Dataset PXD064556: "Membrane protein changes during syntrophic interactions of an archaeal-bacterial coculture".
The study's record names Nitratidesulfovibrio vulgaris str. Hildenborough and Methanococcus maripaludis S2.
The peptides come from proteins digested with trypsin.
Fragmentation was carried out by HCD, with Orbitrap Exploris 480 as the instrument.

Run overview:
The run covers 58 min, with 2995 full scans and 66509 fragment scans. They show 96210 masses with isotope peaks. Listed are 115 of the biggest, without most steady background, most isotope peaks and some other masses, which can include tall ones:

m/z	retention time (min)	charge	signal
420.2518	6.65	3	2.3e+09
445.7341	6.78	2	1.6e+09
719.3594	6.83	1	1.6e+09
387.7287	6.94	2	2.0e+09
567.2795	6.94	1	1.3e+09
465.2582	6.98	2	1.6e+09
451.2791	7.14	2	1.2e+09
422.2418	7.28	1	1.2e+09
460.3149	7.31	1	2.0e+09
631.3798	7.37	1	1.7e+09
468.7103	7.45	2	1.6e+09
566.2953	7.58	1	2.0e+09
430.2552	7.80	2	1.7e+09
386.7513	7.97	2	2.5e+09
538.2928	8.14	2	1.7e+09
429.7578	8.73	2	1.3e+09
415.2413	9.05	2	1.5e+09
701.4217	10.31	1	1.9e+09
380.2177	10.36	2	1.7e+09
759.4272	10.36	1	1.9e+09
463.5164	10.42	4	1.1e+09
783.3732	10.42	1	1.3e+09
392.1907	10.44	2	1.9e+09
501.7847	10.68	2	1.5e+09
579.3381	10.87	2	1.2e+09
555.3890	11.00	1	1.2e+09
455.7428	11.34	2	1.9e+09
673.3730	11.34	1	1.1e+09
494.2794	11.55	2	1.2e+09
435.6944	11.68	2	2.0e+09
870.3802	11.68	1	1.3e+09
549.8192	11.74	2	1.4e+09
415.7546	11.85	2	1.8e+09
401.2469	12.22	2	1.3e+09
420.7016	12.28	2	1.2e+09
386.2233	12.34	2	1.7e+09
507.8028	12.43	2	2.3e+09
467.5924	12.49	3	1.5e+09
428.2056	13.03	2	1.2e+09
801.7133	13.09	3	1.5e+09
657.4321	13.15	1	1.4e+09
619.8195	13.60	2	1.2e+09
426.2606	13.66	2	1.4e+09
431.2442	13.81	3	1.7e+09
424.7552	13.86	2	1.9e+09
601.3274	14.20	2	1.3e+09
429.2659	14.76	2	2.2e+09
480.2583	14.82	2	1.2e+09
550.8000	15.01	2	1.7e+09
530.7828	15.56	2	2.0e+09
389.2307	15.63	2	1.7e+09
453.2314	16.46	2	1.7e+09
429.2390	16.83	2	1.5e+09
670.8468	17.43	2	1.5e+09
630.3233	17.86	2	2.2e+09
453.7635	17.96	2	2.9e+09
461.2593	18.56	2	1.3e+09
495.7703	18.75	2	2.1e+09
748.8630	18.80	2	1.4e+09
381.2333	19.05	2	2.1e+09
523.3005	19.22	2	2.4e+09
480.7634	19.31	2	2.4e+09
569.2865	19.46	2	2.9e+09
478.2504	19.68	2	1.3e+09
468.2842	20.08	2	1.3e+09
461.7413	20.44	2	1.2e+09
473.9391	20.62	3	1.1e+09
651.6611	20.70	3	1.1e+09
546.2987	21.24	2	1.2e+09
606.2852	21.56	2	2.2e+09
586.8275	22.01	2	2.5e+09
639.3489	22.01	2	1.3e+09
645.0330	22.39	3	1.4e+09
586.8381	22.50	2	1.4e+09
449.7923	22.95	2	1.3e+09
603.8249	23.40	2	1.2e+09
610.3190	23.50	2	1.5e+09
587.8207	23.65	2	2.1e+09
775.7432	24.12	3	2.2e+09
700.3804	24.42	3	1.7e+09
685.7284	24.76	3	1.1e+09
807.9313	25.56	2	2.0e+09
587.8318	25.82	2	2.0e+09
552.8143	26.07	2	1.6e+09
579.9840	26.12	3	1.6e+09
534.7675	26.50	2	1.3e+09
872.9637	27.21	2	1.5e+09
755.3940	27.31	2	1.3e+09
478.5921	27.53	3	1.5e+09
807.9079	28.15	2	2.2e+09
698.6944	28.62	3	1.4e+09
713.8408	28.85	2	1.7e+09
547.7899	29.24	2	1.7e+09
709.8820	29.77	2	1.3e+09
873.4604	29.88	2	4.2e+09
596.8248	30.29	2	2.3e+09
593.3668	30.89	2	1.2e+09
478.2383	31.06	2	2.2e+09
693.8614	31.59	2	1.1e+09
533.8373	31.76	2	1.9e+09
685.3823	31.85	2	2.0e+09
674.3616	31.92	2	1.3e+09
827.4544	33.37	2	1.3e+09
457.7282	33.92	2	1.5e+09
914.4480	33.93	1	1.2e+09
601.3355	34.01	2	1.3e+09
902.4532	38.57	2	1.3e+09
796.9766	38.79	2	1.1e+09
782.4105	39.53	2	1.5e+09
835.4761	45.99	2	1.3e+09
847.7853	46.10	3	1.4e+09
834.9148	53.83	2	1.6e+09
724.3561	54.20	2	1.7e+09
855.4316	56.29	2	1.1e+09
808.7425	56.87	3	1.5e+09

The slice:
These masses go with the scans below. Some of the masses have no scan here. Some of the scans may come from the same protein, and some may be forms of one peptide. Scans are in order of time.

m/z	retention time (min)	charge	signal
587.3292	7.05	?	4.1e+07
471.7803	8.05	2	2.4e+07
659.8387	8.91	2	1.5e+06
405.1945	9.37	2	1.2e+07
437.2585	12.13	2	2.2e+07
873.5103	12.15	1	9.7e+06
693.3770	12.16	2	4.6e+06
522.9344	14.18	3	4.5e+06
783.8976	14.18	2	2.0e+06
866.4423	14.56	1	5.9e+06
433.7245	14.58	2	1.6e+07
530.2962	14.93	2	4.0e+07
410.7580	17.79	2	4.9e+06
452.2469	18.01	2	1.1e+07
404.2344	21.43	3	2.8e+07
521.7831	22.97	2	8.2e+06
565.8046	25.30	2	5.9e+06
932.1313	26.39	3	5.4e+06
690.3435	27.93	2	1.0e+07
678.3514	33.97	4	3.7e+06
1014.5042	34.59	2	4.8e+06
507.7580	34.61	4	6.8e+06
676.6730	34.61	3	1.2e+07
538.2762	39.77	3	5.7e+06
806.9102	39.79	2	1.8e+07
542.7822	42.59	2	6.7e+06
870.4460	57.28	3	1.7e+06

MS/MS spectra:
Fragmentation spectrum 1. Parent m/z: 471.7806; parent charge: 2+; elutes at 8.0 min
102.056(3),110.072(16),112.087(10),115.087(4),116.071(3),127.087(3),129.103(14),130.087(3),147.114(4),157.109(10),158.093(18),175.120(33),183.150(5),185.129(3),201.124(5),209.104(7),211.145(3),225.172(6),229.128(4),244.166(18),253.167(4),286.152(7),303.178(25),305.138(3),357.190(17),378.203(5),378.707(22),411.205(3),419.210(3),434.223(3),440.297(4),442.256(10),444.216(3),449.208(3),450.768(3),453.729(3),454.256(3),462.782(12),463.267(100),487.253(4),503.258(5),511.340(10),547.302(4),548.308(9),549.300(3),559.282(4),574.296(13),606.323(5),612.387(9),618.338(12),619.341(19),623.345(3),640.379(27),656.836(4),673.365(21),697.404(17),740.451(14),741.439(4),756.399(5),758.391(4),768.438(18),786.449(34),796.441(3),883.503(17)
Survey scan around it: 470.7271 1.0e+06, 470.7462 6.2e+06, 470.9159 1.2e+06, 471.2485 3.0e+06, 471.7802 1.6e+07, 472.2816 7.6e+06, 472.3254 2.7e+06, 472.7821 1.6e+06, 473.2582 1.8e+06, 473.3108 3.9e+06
Plausible peptides: {"RLVAAEGAR": "99%"}
Protein: Transcriptional regulator, TetR family (DVU_1760, Q72B76, Nitratidesulfovibrio vulgaris)
Explained peaks: immonium E = 102.056, immonium R-NH3 = 112.087, y1-H2O = 157.109, y1-NH3 = 158.093, y1 = 175.120, y2-NH3 = 229.128, b2-NH3 = 253.167, y3-NH3 = 286.152, y3 = 303.178, b4 = 440.297, precursor-NH3++ = 463.267, y5 = 503.258, b5 = 511.340, y6 = 574.296, a6 = 612.387, b6 = 640.379, y7 = 673.365, b7 = 697.404, b8 = 768.438, y8 = 786.449

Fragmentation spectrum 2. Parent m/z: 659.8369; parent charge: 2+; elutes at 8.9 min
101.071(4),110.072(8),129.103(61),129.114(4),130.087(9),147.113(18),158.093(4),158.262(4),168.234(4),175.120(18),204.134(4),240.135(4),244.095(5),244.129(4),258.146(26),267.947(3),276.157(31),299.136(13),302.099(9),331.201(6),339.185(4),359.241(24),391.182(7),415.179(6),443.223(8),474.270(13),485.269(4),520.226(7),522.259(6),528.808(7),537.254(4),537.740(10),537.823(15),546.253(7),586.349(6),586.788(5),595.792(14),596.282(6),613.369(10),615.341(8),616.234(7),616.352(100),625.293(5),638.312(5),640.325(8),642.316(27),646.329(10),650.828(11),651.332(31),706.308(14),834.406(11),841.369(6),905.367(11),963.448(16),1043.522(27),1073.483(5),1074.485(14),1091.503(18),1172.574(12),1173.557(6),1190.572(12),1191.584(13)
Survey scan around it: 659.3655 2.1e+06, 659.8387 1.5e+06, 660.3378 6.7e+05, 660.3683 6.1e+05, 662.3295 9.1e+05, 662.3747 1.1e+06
Plausible peptides: {"KVQEKWEDEK": "99%"}
Protein: Valine--tRNA ligase (valS, Q6LZP0, Methanococcus maripaludis)
Explained peaks: immonium Q = 101.071, y1-H2O = 129.103, y1-NH3 = 130.087, y1 = 147.113, y2-H2O = 258.146, y2 = 276.157, y3 = 391.182, b4 = 485.269, y4 = 520.226, b8++ = 522.259, y8-H2O++ = 537.254, y8-NH3++ = 537.740, y8++ = 546.253, b9++ = 586.788, y9++ = 595.792, b5 = 613.369, precursor-H2O++ = 650.828, precursor-NH3++ = 651.332, y5 = 706.308, y6 = 834.406, y7 = 963.448, b8 = 1043.522, y8-H2O = 1073.483, y8-NH3 = 1074.485, y8 = 1091.503, b9 = 1172.574, y9-NH3 = 1173.557, y9 = 1190.572, y9 M+1 = 1191.584

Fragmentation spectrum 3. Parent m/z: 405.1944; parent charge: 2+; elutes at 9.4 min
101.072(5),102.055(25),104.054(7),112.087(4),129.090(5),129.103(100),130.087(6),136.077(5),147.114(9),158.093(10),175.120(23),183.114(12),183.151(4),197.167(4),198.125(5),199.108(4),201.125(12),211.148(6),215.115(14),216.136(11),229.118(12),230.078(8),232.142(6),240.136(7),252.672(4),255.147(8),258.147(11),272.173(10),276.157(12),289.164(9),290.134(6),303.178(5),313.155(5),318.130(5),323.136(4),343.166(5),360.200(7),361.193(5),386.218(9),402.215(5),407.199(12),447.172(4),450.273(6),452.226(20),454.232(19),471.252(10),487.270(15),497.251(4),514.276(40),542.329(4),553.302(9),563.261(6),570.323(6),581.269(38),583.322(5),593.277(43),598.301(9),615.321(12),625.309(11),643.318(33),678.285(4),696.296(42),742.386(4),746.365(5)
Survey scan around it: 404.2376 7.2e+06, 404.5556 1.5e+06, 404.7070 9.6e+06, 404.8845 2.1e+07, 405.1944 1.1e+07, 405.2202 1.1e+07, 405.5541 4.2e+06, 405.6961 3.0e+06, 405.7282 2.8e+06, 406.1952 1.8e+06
Plausible peptides: {"EVEYGGR": "98%"}
Protein: Valine--tRNA ligase (valS, Q6LZP0, Methanococcus maripaludis)
Explained peaks: a1 = 102.055, immonium R-NH3 = 112.087, immonium Y = 136.077, y1-NH3 = 158.093, y1 = 175.120, a2 = 201.125, y2-NH3 = 215.115, b2 = 229.118, y2 = 232.142, y3 = 289.164, y4 = 452.226, y5-H2O = 563.261, y5 = 581.269

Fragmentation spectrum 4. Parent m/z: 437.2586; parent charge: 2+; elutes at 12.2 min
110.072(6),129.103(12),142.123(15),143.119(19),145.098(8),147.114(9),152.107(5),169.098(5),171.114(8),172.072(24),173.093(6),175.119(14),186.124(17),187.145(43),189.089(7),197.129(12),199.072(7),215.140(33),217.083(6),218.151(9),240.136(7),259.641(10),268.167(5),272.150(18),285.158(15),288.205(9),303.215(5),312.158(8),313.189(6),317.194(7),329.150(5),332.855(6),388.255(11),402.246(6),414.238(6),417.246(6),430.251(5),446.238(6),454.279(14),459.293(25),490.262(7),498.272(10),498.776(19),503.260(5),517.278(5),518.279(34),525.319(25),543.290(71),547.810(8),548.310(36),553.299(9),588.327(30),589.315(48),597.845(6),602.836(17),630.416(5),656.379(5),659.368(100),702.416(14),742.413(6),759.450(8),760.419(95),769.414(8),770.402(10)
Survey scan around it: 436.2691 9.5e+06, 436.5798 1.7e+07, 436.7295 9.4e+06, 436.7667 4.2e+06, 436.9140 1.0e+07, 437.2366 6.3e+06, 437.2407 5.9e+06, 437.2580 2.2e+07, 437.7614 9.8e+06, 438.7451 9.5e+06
Plausible peptides: {"ITAEAGLAK": "99%"}
Protein: Transcriptional regulator, TetR family (DVU_1760, Q72B76, Nitratidesulfovibrio vulgaris)
Explained peaks: y1-H2O = 129.103, y1 = 147.114, a2 = 187.145, b2-H2O = 197.129, b2 = 215.140, y2 = 218.151, b3-H2O = 268.167, int AGLA = 313.189, y4 = 388.255, y5 = 459.293, y6 = 588.327, y7 = 659.368, y8-H2O = 742.413, y8 = 760.419

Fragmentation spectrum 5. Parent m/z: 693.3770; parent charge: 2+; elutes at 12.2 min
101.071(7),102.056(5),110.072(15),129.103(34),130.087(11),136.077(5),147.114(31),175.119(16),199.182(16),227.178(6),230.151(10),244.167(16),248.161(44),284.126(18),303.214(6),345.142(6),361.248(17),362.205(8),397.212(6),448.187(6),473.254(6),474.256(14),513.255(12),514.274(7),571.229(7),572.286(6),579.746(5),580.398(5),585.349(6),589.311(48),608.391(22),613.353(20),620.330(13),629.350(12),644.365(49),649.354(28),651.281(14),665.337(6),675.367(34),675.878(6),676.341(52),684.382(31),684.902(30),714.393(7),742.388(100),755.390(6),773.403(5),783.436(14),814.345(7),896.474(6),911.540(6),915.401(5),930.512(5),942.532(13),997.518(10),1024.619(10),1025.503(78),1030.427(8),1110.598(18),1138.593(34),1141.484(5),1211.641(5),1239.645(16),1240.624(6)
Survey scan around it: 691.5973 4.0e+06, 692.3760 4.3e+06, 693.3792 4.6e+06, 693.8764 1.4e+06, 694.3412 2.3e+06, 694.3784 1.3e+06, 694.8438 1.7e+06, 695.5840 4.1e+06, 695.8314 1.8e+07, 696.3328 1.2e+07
Plausible peptides: {"SRGNVVEPGEITK": "99%"}
Protein: Valine--tRNA ligase (valS, Q6LZP0, Methanococcus maripaludis)
Explained peaks: immonium E = 102.056, y1-H2O = 129.103, y1-NH3 = 130.087, y1 = 147.114, y2-H2O = 230.151, y2 = 248.161, int EPG = 284.126, y3 = 361.248, int PGEI = 397.212, y4-NH3 = 473.254, b10++ = 513.255, b5 = 514.274, a6 = 585.349, b6 = 613.353, b12++ = 620.330, y6 = 644.365, precursor-H2O++ = 684.382, a7 = 714.393, b7 = 742.388, y7-H2O = 755.390, y7 = 773.403, b9 = 896.474, a10 = 997.518, b10 = 1025.503, a11 = 1110.598, b11 = 1138.593, a12 = 1211.641, b12 = 1239.645

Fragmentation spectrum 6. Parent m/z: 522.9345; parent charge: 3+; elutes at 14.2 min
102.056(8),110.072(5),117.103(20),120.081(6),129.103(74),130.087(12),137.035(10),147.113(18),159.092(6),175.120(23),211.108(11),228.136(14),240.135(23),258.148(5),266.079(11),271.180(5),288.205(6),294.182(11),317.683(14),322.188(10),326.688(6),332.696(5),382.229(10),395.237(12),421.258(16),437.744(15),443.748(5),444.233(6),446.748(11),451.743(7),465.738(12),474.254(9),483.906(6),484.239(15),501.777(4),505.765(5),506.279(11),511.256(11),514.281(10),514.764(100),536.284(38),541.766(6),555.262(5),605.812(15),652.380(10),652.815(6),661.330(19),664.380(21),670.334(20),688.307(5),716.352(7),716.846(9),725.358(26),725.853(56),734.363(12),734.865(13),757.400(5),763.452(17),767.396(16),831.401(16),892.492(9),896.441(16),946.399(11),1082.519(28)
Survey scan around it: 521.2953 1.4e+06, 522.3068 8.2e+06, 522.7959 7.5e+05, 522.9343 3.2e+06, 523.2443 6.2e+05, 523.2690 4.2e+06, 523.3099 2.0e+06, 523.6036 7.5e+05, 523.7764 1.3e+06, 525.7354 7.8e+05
Plausible peptides: {"VQEKWEDEKTFK": "99%"}
Protein: Valine--tRNA ligase (valS, Q6LZP0, Methanococcus maripaludis)
Explained peaks: immonium E = 102.056, immonium F = 120.081, y1-H2O = 129.103, y1-NH3 = 130.087, y1 = 147.113, immonium W = 159.092, b2-NH3 = 211.108, b2 = 228.136, y2 = 294.182, y5-H2O++ = 317.683, y5++ = 326.688, y8++ = 541.766, y9++ = 605.812, y10-H2O++ = 661.330, y10++ = 670.334, y11-H2O++ = 725.358, y11-NH3++ = 725.853, y11++ = 734.363, y11++ M+1 = 734.865, y6 = 767.396, y7 = 896.441, y8 = 1082.519

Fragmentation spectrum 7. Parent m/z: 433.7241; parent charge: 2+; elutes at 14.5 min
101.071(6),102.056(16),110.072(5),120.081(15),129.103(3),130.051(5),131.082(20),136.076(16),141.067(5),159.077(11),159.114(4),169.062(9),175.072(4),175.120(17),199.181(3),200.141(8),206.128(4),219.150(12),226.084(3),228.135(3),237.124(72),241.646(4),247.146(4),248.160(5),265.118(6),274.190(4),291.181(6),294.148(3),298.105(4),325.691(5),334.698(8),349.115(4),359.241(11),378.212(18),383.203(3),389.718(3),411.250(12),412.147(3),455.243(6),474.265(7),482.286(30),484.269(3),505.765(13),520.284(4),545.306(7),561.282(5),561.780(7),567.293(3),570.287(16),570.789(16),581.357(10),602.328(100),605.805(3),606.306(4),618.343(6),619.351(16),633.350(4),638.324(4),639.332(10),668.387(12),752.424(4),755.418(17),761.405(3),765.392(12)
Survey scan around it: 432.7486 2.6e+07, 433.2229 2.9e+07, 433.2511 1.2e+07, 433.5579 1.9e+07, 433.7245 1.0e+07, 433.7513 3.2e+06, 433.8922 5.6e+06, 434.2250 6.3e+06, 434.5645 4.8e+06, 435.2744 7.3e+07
Plausible peptides: {"TYGADALR": "99%"}
Protein: Valine--tRNA ligase (valS, Q6LZP0, Methanococcus maripaludis)
Explained peaks: immonium Y = 136.076, y1 = 175.120, a2 = 237.124, b2 = 265.118, a3 = 294.148, y3 = 359.241, y7++ = 383.203, y4 = 474.265, y5 = 545.306, y6 = 602.328, y7 = 765.392
Probably mixed in: EGENISSVAHVR [z=3] - y2 = 274.190, y3 = 411.250, y4 = 482.286, y5 = 581.357, y6 = 668.387, y7 = 755.418

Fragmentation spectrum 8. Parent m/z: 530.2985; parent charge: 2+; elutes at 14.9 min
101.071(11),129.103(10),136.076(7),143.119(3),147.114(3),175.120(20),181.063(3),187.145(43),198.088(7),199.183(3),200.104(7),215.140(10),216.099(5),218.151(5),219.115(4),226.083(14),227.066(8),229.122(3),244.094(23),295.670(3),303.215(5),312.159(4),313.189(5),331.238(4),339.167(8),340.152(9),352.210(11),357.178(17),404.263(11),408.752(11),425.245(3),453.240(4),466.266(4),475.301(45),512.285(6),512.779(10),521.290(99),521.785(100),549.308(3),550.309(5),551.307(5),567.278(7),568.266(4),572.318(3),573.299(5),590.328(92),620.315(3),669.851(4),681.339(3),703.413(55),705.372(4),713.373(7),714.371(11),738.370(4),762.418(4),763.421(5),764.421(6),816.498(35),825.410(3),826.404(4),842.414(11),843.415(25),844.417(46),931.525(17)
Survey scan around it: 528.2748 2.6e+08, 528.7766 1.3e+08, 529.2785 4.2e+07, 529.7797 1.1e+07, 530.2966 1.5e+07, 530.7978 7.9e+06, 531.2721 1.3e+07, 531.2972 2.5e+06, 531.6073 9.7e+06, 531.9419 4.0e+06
Plausible peptides: {"QDLLDATKR": "99%"}
Protein: Transcriptional regulator, TetR family (DVU_1760, Q72B76, Nitratidesulfovibrio vulgaris)
Explained peaks: a1 = 101.071, y1 = 175.120, a2 = 216.099, b2-H2O = 226.083, b2-NH3 = 227.066, b2 = 244.094, y5++ = 295.670, y2 = 303.215, b3-H2O = 339.167, b3-NH3 = 340.152, y6++ = 352.210, b3 = 357.178, y3 = 404.263, y7++ = 408.752, b4-NH3 = 453.240, y8++ = 466.266, y4 = 475.301, precursor-H2O++ = 521.290, precursor-NH3++ = 521.785, b5-H2O = 567.278, b5-NH3 = 568.266, y5-H2O = 572.318, y5-NH3 = 573.299, y5 = 590.328, y6 = 703.413, y7 = 816.498, y8 = 931.525

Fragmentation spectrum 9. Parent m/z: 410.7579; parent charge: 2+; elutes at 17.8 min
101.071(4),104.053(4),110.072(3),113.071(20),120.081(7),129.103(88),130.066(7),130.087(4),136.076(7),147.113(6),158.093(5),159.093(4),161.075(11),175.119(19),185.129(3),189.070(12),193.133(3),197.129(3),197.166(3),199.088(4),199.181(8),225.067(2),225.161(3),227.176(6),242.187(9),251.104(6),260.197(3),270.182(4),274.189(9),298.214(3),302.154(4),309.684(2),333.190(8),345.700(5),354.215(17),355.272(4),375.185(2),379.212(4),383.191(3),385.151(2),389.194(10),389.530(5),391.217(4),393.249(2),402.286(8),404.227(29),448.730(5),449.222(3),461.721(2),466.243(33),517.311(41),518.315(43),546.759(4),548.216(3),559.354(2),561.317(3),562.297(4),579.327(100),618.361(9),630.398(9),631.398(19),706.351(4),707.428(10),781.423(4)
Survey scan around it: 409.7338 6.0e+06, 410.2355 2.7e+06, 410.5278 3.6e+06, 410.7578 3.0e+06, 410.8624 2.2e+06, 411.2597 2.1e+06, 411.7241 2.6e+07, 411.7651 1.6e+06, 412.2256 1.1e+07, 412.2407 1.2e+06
Plausible peptides: {"LKLSGFR": "99%"}
Protein: Transcriptional regulator, TetR family (DVU_1760, Q72B76, Nitratidesulfovibrio vulgaris)
Explained peaks: immonium F = 120.081, y1-NH3 = 158.093, y1 = 175.119, b2-NH3 = 225.161, b2 = 242.187, y6-NH3++ = 345.700, y6++ = 354.215, b3 = 355.272, y3 = 379.212, y4 = 466.243, y5-H2O = 561.317, y5-NH3 = 562.297, y5 = 579.327, y6 = 707.428
Probably mixed in: GMILATGR [z=2] - b2 = 189.070, b3 = 302.154, y3 = 333.190, y4 = 404.227, y5 = 517.311, y6 = 630.398

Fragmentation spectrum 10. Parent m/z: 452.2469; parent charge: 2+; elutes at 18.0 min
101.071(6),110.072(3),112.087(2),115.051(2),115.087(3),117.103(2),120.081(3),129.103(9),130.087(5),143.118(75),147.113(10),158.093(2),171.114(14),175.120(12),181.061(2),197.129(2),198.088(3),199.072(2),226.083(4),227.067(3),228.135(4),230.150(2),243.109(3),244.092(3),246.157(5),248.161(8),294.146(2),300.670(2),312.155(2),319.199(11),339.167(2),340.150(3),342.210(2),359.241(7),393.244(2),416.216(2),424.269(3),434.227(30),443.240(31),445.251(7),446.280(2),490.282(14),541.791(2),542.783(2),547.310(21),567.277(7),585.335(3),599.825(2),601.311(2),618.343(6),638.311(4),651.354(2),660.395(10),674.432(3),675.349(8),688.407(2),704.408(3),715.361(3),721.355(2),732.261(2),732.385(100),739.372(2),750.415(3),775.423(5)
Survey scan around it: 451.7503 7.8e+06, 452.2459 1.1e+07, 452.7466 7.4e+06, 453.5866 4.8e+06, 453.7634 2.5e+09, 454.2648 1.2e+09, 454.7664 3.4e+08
Compared with scan 8, this peptide measures about 156.10 Da lighter. Recurring here: scan 8's b2. Moved by the same mass: scan 8's y2 to 147.113 (y1 here), y3 to 248.161 (y2 here), y4 to 319.199 (y3 here), y5 to 434.227 (y4 here), y6 to 547.310 (y5 here).
Plausible peptides: {"QDLLDATK": "99%"}
Protein: Transcriptional regulator, TetR family (DVU_1760, Q72B76, Nitratidesulfovibrio vulgaris)
Explained peaks: a1 = 101.071, y1-H2O = 129.103, y1-NH3 = 130.087, y1 = 147.113, b2-H2O = 226.083, b2-NH3 = 227.067, y2-H2O = 230.150, b2 = 244.092, y2 = 248.161, y3 = 319.199, b3-H2O = 339.167, b3-NH3 = 340.150, y4-H2O = 416.216, y4 = 434.227, precursor-H2O++ = 443.240, y5 = 547.310, b5-H2O = 567.277, b6-H2O = 638.311, y6 = 660.395, b7-H2O = 739.372, y7 = 775.423
Probably mixed in: GIGGQMLAR [z=2] - b2 = 171.114, y1 = 175.120, b3 = 228.135, y2 = 246.157, y3 = 359.241, y4 = 490.282, y5 = 618.343, y7 = 732.385

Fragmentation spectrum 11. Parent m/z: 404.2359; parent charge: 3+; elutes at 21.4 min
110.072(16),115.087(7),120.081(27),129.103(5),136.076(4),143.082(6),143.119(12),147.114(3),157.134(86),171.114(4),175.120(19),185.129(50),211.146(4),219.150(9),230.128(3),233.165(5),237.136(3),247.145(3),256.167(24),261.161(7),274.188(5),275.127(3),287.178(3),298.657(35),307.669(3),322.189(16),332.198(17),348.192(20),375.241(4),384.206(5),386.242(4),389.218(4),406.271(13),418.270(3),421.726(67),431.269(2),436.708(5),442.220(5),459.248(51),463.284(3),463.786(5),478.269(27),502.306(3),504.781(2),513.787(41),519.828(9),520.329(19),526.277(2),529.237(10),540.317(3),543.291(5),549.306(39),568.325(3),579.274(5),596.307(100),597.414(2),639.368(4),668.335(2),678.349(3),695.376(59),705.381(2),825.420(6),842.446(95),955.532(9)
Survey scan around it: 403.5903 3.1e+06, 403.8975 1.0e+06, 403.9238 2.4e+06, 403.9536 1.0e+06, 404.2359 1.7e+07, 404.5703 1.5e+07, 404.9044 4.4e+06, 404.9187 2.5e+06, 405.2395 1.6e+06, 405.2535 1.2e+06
Plausible peptides: {"LAAIFVHHFR": "99%"}
Protein: Transcriptional regulator, TetR family (DVU_1760, Q72B76, Nitratidesulfovibrio vulgaris)
Explained peaks: immonium H = 110.072, int AA-CO = 115.087, immonium F = 120.081, int AA = 143.082, a2 = 157.134, y1 = 175.120, b2 = 185.129, int FV-CO = 219.150, y3++ = 230.128, int IF-CO = 233.165, int VH = 237.136, int FV = 247.145, b3 = 256.167, int IF = 261.161, int HH = 275.127, y4++ = 298.657, y2 = 322.189, int AIF = 332.198, y5++ = 348.192, int FVH = 384.206, y6++ = 421.726, int AIFV = 431.269, y3-NH3 = 442.220, y3 = 459.248, y7++ = 478.269, y8++ = 513.787, y9++ = 549.306, y4 = 596.307, y5-NH3 = 678.349, y5 = 695.376, y6-NH3 = 825.420, y6 = 842.446, y7 = 955.532

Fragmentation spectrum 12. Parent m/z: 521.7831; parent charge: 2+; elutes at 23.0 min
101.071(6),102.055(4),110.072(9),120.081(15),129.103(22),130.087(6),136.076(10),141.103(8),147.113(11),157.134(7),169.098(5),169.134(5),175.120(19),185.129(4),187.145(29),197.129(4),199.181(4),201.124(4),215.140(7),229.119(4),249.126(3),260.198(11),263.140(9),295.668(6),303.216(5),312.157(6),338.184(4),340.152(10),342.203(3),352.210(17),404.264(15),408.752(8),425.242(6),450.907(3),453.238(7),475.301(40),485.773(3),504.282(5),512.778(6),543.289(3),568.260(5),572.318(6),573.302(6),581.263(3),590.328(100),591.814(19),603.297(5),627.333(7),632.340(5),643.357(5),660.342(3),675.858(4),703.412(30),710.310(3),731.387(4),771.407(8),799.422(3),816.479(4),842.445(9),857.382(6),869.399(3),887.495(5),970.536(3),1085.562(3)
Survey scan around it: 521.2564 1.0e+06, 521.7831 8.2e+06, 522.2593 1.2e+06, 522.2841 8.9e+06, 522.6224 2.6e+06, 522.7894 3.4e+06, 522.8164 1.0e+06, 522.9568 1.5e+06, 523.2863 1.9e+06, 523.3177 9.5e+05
Relative to scan 8, this peptide measures about 17.03 Da lighter. Shared peaks include scan 8's y2, y3, y4, y5, y5++, y6, y6++ and y7++. Shifted by that mass: scan 8's b3 to 340.152.
Plausible peptides: {"(pyro)-QDLLDATKR": "99%"}
Protein: Transcriptional regulator, TetR family (DVU_1760, Q72B76, Nitratidesulfovibrio vulgaris)
Explained peaks: immonium Q = 101.071, y1 = 175.120, int DL-CO = 201.124, int DL = 229.119, y5++ = 295.668, y2 = 303.216, a3 = 312.157, b3 = 340.152, int DLL = 342.203, y6++ = 352.210, y3 = 404.264, y7++ = 408.752, a4 = 425.242, b4 = 453.238, y4 = 475.301, precursor-H2O++ = 512.778, b5 = 568.260, y5-H2O = 572.318, y5-NH3 = 573.302, y5 = 590.328, y6 = 703.412
Probably mixed in: TIPAPDKAGAYSFVK [z=3] - y1 = 147.113, b2 = 215.140, y7 = 771.407, y8 = 842.445, y9 = 970.536, b11 = 1085.562

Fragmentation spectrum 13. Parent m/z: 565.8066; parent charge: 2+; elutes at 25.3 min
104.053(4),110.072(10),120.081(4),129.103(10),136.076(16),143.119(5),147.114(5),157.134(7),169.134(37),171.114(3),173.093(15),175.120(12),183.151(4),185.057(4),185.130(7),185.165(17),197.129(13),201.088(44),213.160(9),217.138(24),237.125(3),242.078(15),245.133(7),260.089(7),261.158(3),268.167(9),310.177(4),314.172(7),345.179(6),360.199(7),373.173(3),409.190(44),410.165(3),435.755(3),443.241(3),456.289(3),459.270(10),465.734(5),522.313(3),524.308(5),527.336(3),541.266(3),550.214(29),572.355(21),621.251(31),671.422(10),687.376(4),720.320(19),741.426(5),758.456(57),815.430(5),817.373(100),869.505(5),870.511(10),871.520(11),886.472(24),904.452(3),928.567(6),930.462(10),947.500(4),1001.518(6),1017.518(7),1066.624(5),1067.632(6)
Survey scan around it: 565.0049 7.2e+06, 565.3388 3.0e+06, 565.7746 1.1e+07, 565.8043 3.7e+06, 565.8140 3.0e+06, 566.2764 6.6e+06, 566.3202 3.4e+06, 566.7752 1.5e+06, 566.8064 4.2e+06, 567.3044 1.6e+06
Plausible peptides: {"LMAQYTLYK": "90%"}
Protein: Valine--tRNA ligase (valS, Q6LZP0, Methanococcus maripaludis)
Explained peaks: immonium M = 104.053, y1-H2O = 129.103, immonium Y = 136.076, y1 = 147.114, a2 = 217.138, b2 = 245.133, y2 = 310.177, y4 = 524.308, y5 = 687.376, y6 = 815.430, y7 = 886.472, y8 = 1017.518

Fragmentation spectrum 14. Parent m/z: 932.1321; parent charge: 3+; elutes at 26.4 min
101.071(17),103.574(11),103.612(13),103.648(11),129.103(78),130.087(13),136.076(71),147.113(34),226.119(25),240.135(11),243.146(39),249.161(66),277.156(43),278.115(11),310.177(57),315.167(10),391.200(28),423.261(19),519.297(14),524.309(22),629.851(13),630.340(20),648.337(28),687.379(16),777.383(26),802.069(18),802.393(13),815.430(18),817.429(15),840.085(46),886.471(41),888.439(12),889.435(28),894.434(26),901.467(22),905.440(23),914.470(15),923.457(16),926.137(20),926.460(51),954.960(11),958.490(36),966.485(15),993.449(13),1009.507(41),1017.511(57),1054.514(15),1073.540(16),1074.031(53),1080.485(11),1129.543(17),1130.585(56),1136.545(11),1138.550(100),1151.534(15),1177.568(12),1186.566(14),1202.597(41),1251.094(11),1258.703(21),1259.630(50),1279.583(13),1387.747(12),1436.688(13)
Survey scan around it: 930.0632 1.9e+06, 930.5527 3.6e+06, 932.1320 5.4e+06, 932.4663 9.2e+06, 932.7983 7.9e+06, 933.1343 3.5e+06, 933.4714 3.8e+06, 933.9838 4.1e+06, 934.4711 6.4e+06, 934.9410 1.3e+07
Relative to scan 13, the neutral mass is about 1663.78 Da heavier. The peaks in common include that scan's y1, y2, y4, y5, y6, y7 and y8.
Plausible peptides: {"LYNKEESESAQQEKLMAQYTLYK": "99%"}
Protein: Valine--tRNA ligase (valS, Q6LZP0, Methanococcus maripaludis)
Explained peaks: immonium Q = 101.071, y1-H2O = 129.103, y1-NH3 = 130.087, immonium Y = 136.076, y1 = 147.113, int NK = 243.146, a2 = 249.161, b2 = 277.156, int YN = 278.115, y2 = 310.177, b3 = 391.200, y3 = 423.261, b4 = 519.297, y4 = 524.309, y10++ = 629.851, b5-H2O = 630.340, b5 = 648.337, y5 = 687.379, b6 = 777.383, y20+++ = 802.069, y6 = 815.430, y21+++ = 840.085, y7 = 886.471, b15++ = 889.435, y22+++ = 894.434, y15++ = 901.467, precursor-H2O+++ = 926.137, precursor-NH3+++ = 926.460, b16++ = 954.960, b8 = 993.449, y17++ = 1009.507, y8 = 1017.511, b18++ = 1054.514, y18++ = 1074.031, b9 = 1080.485, y19-H2O++ = 1129.543, y9 = 1130.585, y19++ = 1138.550, b10 = 1151.534, b20-H2O++ = 1177.568, b20++ = 1186.566, y20++ = 1202.597, y21-NH3++ = 1251.094, y10 = 1258.703, y21++ = 1259.630, b11 = 1279.583, y11 = 1387.747

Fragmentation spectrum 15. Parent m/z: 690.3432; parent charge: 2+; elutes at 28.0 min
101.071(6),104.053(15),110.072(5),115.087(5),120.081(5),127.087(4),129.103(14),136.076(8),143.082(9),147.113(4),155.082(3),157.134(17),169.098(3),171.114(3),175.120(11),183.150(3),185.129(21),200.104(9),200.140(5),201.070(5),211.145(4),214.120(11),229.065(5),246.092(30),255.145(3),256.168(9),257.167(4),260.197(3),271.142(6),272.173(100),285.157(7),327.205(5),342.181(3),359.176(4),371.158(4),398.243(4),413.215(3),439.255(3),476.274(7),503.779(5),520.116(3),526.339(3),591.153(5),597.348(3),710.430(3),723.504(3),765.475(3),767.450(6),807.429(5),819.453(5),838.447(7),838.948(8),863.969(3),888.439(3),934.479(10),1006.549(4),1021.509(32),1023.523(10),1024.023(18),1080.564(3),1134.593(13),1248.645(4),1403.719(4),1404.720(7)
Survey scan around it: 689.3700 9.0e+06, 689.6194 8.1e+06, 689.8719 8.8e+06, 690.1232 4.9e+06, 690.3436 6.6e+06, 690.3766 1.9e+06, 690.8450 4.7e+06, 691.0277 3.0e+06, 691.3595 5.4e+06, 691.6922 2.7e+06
Plausible peptides: {"MNISDETISELK": "99%"}
Protein: Valine--tRNA ligase (valS, Q6LZP0, Methanococcus maripaludis)
Explained peaks: immonium M = 104.053, y1-H2O = 129.103, y1 = 147.113, b2-NH3 = 229.065, b2 = 246.092, y2 = 260.197, b3 = 359.176, y4 = 476.274, y7 = 819.453, y8 = 934.479, y9 = 1021.509, y10 = 1134.593, y11 = 1248.645
Probably mixed in: LAAAAAQLPTGDPMRHDTAVGPLIDPR [z=4] - y1 = 175.120, b2 = 185.129, b3 = 256.168, y2 = 272.173, b4 = 327.205, b5 = 398.243, y7 = 767.450

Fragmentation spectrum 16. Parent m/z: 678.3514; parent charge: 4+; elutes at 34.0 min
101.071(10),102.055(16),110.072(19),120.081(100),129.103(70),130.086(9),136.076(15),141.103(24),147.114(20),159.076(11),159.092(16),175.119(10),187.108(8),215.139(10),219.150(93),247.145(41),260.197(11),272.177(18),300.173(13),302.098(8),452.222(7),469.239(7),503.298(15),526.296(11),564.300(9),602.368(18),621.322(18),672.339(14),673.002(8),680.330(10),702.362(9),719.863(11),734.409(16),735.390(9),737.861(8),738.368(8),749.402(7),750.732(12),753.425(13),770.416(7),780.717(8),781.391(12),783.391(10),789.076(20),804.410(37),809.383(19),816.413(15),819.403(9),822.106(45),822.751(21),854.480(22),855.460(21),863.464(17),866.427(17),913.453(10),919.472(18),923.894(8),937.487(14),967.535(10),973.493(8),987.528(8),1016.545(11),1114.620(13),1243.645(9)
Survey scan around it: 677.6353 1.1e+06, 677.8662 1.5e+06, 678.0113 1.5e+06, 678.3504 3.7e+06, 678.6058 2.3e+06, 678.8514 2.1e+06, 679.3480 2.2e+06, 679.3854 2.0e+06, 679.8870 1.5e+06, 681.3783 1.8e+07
Plausible peptides: {"LWASNSTIGKDVPFAWKEVEYGGR": "90%"}
Protein: Valine--tRNA ligase (valS, Q6LZP0, Methanococcus maripaludis)
Explained peaks: immonium E = 102.055, immonium F = 120.081, immonium Y = 136.076, immonium W = 159.092, y1 = 175.119, a2 = 272.177, b2 = 300.173, y4 = 452.222, y8++ = 469.239, y6 = 680.330, y12++ = 719.863, y21+++ = 780.717, y22+++ = 804.410, y7 = 809.383, y23+++ = 866.427, b9-NH3 = 913.453, y16++ = 919.472, y8 = 937.487

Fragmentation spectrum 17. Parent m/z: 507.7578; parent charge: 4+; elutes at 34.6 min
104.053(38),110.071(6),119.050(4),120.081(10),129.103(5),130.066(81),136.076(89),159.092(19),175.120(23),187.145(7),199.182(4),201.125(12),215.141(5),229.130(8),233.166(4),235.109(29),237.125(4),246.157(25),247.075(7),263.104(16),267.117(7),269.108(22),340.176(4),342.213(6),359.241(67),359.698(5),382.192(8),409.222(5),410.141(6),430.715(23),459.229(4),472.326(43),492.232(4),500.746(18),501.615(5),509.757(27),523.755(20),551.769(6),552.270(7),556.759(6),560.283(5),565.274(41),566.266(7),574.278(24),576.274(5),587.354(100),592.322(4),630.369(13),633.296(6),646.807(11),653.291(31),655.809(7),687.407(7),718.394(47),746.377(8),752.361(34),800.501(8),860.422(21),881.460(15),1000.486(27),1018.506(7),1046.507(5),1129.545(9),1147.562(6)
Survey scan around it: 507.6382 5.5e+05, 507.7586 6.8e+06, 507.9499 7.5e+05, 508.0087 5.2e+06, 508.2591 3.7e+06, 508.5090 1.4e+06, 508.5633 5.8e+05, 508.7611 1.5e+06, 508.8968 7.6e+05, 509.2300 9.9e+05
Plausible peptides: {"MHLGHGLNWTYMDIIAR": "99%"}
Protein: Valine--tRNA ligase (valS, Q6LZP0, Methanococcus maripaludis)
Explained peaks: immonium M = 104.053, immonium H = 110.071, immonium Y = 136.076, immonium W = 159.092, y1 = 175.120, y2-NH3 = 229.130, y2 = 246.157, int MD = 247.075, b2 = 269.108, y3-NH3 = 342.213, y3 = 359.241, y6++ = 359.698, b3 = 382.192, int YMD = 410.141, b8++ = 430.715, y4 = 472.326, b9++ = 523.755, b10-H2O++ = 565.274, b10++ = 574.278, b5 = 576.274, y5 = 587.354, b6 = 633.296, b11-H2O++ = 646.807, b11++ = 655.809, y6 = 718.394, b7 = 746.377, b8 = 860.422, y7 = 881.460, a9 = 1018.506, b9 = 1046.507, b10-H2O = 1129.545

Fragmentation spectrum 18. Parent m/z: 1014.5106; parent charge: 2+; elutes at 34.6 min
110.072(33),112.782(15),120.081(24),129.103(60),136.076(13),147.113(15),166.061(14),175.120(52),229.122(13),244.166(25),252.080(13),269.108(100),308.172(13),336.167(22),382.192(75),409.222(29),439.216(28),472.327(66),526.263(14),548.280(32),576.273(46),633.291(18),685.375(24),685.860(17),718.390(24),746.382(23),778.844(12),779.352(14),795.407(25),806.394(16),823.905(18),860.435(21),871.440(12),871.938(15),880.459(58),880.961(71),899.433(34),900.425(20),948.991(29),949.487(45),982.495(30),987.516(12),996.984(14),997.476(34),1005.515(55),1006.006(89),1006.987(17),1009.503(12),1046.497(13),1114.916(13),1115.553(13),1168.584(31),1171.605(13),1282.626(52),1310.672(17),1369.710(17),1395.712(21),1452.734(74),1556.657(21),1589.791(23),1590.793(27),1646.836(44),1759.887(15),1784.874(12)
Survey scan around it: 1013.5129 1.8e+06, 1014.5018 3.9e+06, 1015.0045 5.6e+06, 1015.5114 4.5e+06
The same neutral mass as scan 17, in a different charge state and at about the same time. The peaks in common include that scan's b5, b6, b7, b8, b9, y1, y4 and y6.
Plausible peptides: {"MHLGHGLNWTYMDIIAR": "99%"}
Protein: Valine--tRNA ligase (valS, Q6LZP0, Methanococcus maripaludis)
Explained peaks: immonium H = 110.072, immonium Y = 136.076, y1 = 175.120, b2 = 269.108, int HLG = 308.172, b3 = 382.192, b4 = 439.216, y4 = 472.327, a5 = 548.280, b5 = 576.273, b6 = 633.291, y6 = 718.390, b7 = 746.382, b13++ = 778.844, b13++ M+1 = 779.352, y13++ = 795.407, y14++ = 823.905, b8 = 860.435, y15-H2O++ = 871.440, y15-NH3++ = 871.938, y15++ = 880.459, y15++ M+1 = 880.961, y16++ = 948.991, y16++ M+1 = 949.487, y8 = 982.495, precursor-H2O++ = 1005.515, precursor-NH3++ = 1006.006, b9 = 1046.497, y9 = 1168.584, y10 = 1282.626, y11 = 1395.712, y12 = 1452.734, b13 = 1556.657, y13 = 1589.791, y13 M+1 = 1590.793, y14 = 1646.836, y15 = 1759.887

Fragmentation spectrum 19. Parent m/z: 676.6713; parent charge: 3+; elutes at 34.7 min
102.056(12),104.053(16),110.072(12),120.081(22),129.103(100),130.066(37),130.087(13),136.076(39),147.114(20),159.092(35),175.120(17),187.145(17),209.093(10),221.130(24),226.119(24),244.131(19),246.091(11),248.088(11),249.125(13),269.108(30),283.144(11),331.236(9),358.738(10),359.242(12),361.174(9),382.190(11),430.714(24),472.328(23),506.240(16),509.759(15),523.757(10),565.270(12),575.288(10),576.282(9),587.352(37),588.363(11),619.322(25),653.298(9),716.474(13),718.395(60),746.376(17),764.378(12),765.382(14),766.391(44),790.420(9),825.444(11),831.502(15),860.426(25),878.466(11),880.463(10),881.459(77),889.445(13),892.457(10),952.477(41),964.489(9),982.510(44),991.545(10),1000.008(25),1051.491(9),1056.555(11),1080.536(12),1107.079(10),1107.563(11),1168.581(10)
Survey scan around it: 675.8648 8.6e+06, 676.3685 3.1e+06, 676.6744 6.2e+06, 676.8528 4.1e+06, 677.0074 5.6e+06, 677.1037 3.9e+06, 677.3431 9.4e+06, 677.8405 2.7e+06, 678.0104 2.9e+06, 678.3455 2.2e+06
Same neutral mass as scan 17, at another charge and at about the same time. The peaks in common include that scan's b8++, b9++, y1, y3, y4, y5, y6 and y7.
Plausible peptides: {"MHLGHGLNWTYMDIIAR": "99%"}
Protein: Valine--tRNA ligase (valS, Q6LZP0, Methanococcus maripaludis)
Explained peaks: immonium M = 104.053, immonium H = 110.072, immonium Y = 136.076, immonium W = 159.092, y1 = 175.120, b2 = 269.108, y3 = 359.242, b3 = 382.190, b8++ = 430.714, y4 = 472.328, b9++ = 523.757, b10-H2O++ = 565.270, b5 = 576.282, y5 = 587.352, y6 = 718.395, b7 = 746.376, b8 = 860.426, y15++ = 880.463, y7 = 881.459, y8-H2O = 964.489, y8 = 982.510, y9 = 1168.581
Probably mixed in: ATTQWFIAMER [z=2] - y4 = 506.240, y5 = 619.322, y6 = 766.391, y7 = 952.477, y8 = 1080.536

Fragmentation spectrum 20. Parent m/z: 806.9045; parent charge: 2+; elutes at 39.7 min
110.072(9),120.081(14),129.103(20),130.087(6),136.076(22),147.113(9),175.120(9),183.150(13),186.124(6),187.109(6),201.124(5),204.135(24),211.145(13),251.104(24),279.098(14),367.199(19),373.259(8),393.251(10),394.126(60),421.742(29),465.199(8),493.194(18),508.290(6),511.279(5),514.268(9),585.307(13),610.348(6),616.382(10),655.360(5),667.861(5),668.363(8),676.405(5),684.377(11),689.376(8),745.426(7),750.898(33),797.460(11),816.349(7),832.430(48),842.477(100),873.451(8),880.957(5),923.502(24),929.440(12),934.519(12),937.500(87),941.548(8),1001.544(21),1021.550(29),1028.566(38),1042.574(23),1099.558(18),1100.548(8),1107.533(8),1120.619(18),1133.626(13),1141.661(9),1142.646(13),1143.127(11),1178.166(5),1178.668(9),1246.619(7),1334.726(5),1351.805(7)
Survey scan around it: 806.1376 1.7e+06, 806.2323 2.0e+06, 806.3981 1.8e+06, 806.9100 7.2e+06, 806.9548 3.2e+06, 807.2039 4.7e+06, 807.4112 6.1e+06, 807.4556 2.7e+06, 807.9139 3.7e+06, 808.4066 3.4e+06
Plausible peptides: {"DYDVVSHLVAFYGK": "99%"}
Protein: Transcriptional regulator, TetR family (DVU_1760, Q72B76, Nitratidesulfovibrio vulgaris)
Explained peaks: immonium H = 110.072, immonium F = 120.081, y1-H2O = 129.103, y1-NH3 = 130.087, immonium Y = 136.076, y1 = 147.113, y2-H2O = 186.124, y2-NH3 = 187.109, y2 = 204.135, a2 = 251.104, b2 = 279.098, y3 = 367.199, b3 = 394.126, a4 = 465.199, b4 = 493.194, y9++ = 511.279, y4 = 514.268, y5 = 585.307, y11++ = 610.348, y12++ = 667.861, y12++ M+1 = 668.363, y6 = 684.377, y7 = 797.460, b7 = 816.349, b8 = 929.440, y8 = 934.519, y9 = 1021.550, y10 = 1120.619, b11 = 1246.619, y12 = 1334.726
Probably mixed in: RLPFTTVADLRDDYPLPLLSVPEKDVVR [z=4] - y1 = 175.120, y3 = 373.259, y5 = 616.382, y6 = 745.426, y7 = 842.477, y8 = 941.548, b9 = 1001.544, y10 = 1141.661, y12 = 1351.805

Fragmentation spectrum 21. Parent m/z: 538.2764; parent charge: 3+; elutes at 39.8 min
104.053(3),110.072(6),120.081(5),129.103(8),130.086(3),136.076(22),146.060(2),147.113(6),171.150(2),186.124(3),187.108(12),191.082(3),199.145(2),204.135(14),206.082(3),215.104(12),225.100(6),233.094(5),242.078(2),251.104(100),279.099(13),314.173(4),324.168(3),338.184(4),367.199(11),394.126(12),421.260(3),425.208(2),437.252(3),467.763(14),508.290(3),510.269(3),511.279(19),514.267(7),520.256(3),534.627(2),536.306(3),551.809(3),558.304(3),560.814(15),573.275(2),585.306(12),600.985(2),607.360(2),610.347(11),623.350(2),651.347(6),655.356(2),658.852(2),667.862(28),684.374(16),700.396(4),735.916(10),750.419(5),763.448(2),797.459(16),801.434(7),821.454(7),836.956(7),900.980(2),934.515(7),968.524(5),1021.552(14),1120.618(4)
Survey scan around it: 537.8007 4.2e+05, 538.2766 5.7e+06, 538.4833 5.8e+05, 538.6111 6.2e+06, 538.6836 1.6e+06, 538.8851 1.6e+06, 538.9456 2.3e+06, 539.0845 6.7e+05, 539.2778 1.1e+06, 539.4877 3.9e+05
The same neutral mass as scan 20, at another charge and at about the same time. The peaks in common include scan 20's y6, y7, y8, y9, y9++, y10, y11++ and y12++.
Plausible peptides: {"DYDVVSHLVAFYGK": "99%"}
Protein: Transcriptional regulator, TetR family (DVU_1760, Q72B76, Nitratidesulfovibrio vulgaris)
Explained peaks: immonium H = 110.072, immonium F = 120.081, y1-H2O = 129.103, y1-NH3 = 130.086, immonium Y = 136.076, y1 = 147.113, int VV-CO = 171.150, y2-H2O = 186.124, y2-NH3 = 187.108, int VV = 199.145, y2 = 204.135, int DV = 215.104, int SH = 225.100, a2 = 251.104, b2 = 279.099, int DVV = 314.173, int VSH = 324.168, int SHL = 338.184, y3 = 367.199, b3 = 394.126, int HLVA = 421.260, int VSHL = 437.252, y8++ = 467.763, y9++ = 511.279, y4 = 514.267, y10-H2O++ = 551.809, y10++ = 560.814, y5 = 585.306, y11++ = 610.347, y12-H2O++ = 658.852, y12++ = 667.862, y6 = 684.374, y7 = 797.459, y8 = 934.515, y9 = 1021.552, y10 = 1120.618

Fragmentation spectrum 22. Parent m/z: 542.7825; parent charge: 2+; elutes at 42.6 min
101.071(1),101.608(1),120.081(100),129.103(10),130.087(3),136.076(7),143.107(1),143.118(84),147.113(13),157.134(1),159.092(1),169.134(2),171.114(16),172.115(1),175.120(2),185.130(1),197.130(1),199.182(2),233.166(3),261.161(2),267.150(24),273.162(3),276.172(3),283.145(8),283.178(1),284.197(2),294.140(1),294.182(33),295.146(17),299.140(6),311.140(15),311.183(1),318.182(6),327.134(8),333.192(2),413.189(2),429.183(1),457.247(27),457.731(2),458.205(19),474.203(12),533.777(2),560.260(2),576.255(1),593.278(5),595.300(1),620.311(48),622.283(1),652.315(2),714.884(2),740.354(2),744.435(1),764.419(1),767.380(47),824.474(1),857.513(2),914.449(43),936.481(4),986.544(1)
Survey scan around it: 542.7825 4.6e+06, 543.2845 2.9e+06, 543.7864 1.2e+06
Plausible peptides: {"GLFFYYFK": "99%"}
Protein: Transcriptional regulator, TetR family (DVU_1760, Q72B76, Nitratidesulfovibrio vulgaris)
Explained peaks: immonium F = 120.081, y1-H2O = 129.103, y1-NH3 = 130.087, immonium Y = 136.076, a2 = 143.118, y1 = 147.113, b2 = 171.114, b2 M+1 = 172.115, int LF-CO = 233.166, int LF = 261.161, int FF-CO = 267.150, y2-H2O = 276.172, int FY-CO = 283.145, y2 = 294.182, int FF = 295.146, int YY-CO = 299.140, int FY = 311.140, b3 = 318.182, int YY = 327.134, y3 = 457.247, y6++ = 457.731, int FYY = 474.203, precursor-H2O++ = 533.777, y4 = 620.311, y5 = 767.380, y6 = 914.449

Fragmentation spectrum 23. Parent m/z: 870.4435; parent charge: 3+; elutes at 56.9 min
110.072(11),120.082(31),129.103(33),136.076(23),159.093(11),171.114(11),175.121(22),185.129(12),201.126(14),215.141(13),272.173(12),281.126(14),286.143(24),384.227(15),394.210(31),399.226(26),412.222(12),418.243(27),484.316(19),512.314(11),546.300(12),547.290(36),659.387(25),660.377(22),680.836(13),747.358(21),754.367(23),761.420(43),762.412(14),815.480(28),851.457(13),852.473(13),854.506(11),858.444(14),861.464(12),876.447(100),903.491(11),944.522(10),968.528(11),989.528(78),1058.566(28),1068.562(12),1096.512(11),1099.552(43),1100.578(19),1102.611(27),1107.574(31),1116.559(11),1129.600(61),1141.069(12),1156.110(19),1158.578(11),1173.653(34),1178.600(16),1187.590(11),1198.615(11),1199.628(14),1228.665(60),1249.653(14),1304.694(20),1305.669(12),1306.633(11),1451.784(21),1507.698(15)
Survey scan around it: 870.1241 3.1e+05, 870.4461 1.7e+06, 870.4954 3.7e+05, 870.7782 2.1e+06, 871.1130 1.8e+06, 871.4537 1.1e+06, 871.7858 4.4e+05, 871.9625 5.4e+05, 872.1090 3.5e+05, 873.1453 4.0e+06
Plausible peptides: {"GGPSLGFYEHLFMAILDTLESGVR": "99%"}
Protein: Transcriptional regulator, TetR family (DVU_1760, Q72B76, Nitratidesulfovibrio vulgaris)
Explained peaks: immonium H = 110.072, immonium F = 120.082, immonium Y = 136.076, int LG = 171.114, y1 = 175.121, int AI = 185.129, int SL = 201.126, int TL = 215.141, b4-H2O = 281.126, a5 = 384.227, b5-H2O = 394.210, b5 = 412.222, y4 = 418.243, y5 = 547.290, y6 = 660.377, b14++ = 754.367, y7 = 761.420, y15++ = 851.457, y8-H2O = 858.444, y8 = 876.447, y9 = 989.528, y19++ = 1099.552, y10 = 1102.611, y20++ = 1156.110, b11 = 1158.578, y11 = 1173.653, y21++ = 1199.628, y12 = 1304.694, y13 = 1451.784, b14 = 1507.698

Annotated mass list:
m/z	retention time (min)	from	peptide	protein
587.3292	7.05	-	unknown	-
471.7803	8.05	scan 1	RLVAAEGAR	Transcriptional regulator, TetR family (Q72B76)
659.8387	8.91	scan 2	KVQEKWEDEK	valS
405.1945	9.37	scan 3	EVEYGGR	valS
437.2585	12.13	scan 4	ITAEAGLAK	Transcriptional regulator, TetR family (Q72B76)
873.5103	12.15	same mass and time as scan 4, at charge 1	ITAEAGLAK	Transcriptional regulator, TetR family (Q72B76)
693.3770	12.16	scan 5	SRGNVVEPGEITK	valS
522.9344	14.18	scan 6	VQEKWEDEKTFK	valS
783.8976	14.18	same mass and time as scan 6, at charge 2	VQEKWEDEKTFK	valS
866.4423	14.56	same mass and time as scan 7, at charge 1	TYGADALR	valS
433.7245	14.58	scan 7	TYGADALR	valS
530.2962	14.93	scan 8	QDLLDATKR	Transcriptional regulator, TetR family (Q72B76)
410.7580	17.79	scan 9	LKLSGFR	Transcriptional regulator, TetR family (Q72B76)
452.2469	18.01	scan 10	QDLLDATK	Transcriptional regulator, TetR family (Q72B76)
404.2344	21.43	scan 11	LAAIFVHHFR	Transcriptional regulator, TetR family (Q72B76)
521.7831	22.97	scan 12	(pyro)-QDLLDATKR	Transcriptional regulator, TetR family (Q72B76)
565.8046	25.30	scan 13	LMAQYTLYK	valS
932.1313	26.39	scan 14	LYNKEESESAQQEKLMAQYTLYK	valS
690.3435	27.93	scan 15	MNISDETISELK	valS
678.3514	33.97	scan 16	LWASNSTIGKDVPFAWKEVEYGGR	valS
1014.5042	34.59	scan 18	MHLGHGLNWTYMDIIAR	valS
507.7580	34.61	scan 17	MHLGHGLNWTYMDIIAR	valS
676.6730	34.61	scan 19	MHLGHGLNWTYMDIIAR	valS
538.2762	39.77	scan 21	DYDVVSHLVAFYGK	Transcriptional regulator, TetR family (Q72B76)
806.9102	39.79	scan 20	DYDVVSHLVAFYGK	Transcriptional regulator, TetR family (Q72B76)
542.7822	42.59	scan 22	GLFFYYFK	Transcriptional regulator, TetR family (Q72B76)
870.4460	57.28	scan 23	GGPSLGFYEHLFMAILDTLESGVR	Transcriptional regulator, TetR family (Q72B76)

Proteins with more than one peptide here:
- Scans 1, 4, 8, 9, 10, 11, 12, 20, 21, 22 and 23: 9 peptides of Transcriptional regulator, TetR family (DVU_1760, Q72B76, Nitratidesulfovibrio vulgaris). These scans cover residues 5-21, 28-44, 78-87, 118-141, 167-173 and 175-188 of its 194 residues.
- Scans 2, 3, 5, 6, 7, 13, 14, 15, 16, 17, 18 and 19: 10 peptides of Valine--tRNA ligase (valS, Q6LZP0, Methanococcus maripaludis). These scans cover residues 14-26, 49-65, 532-576, 590-601 and 662-684 of its 886 residues.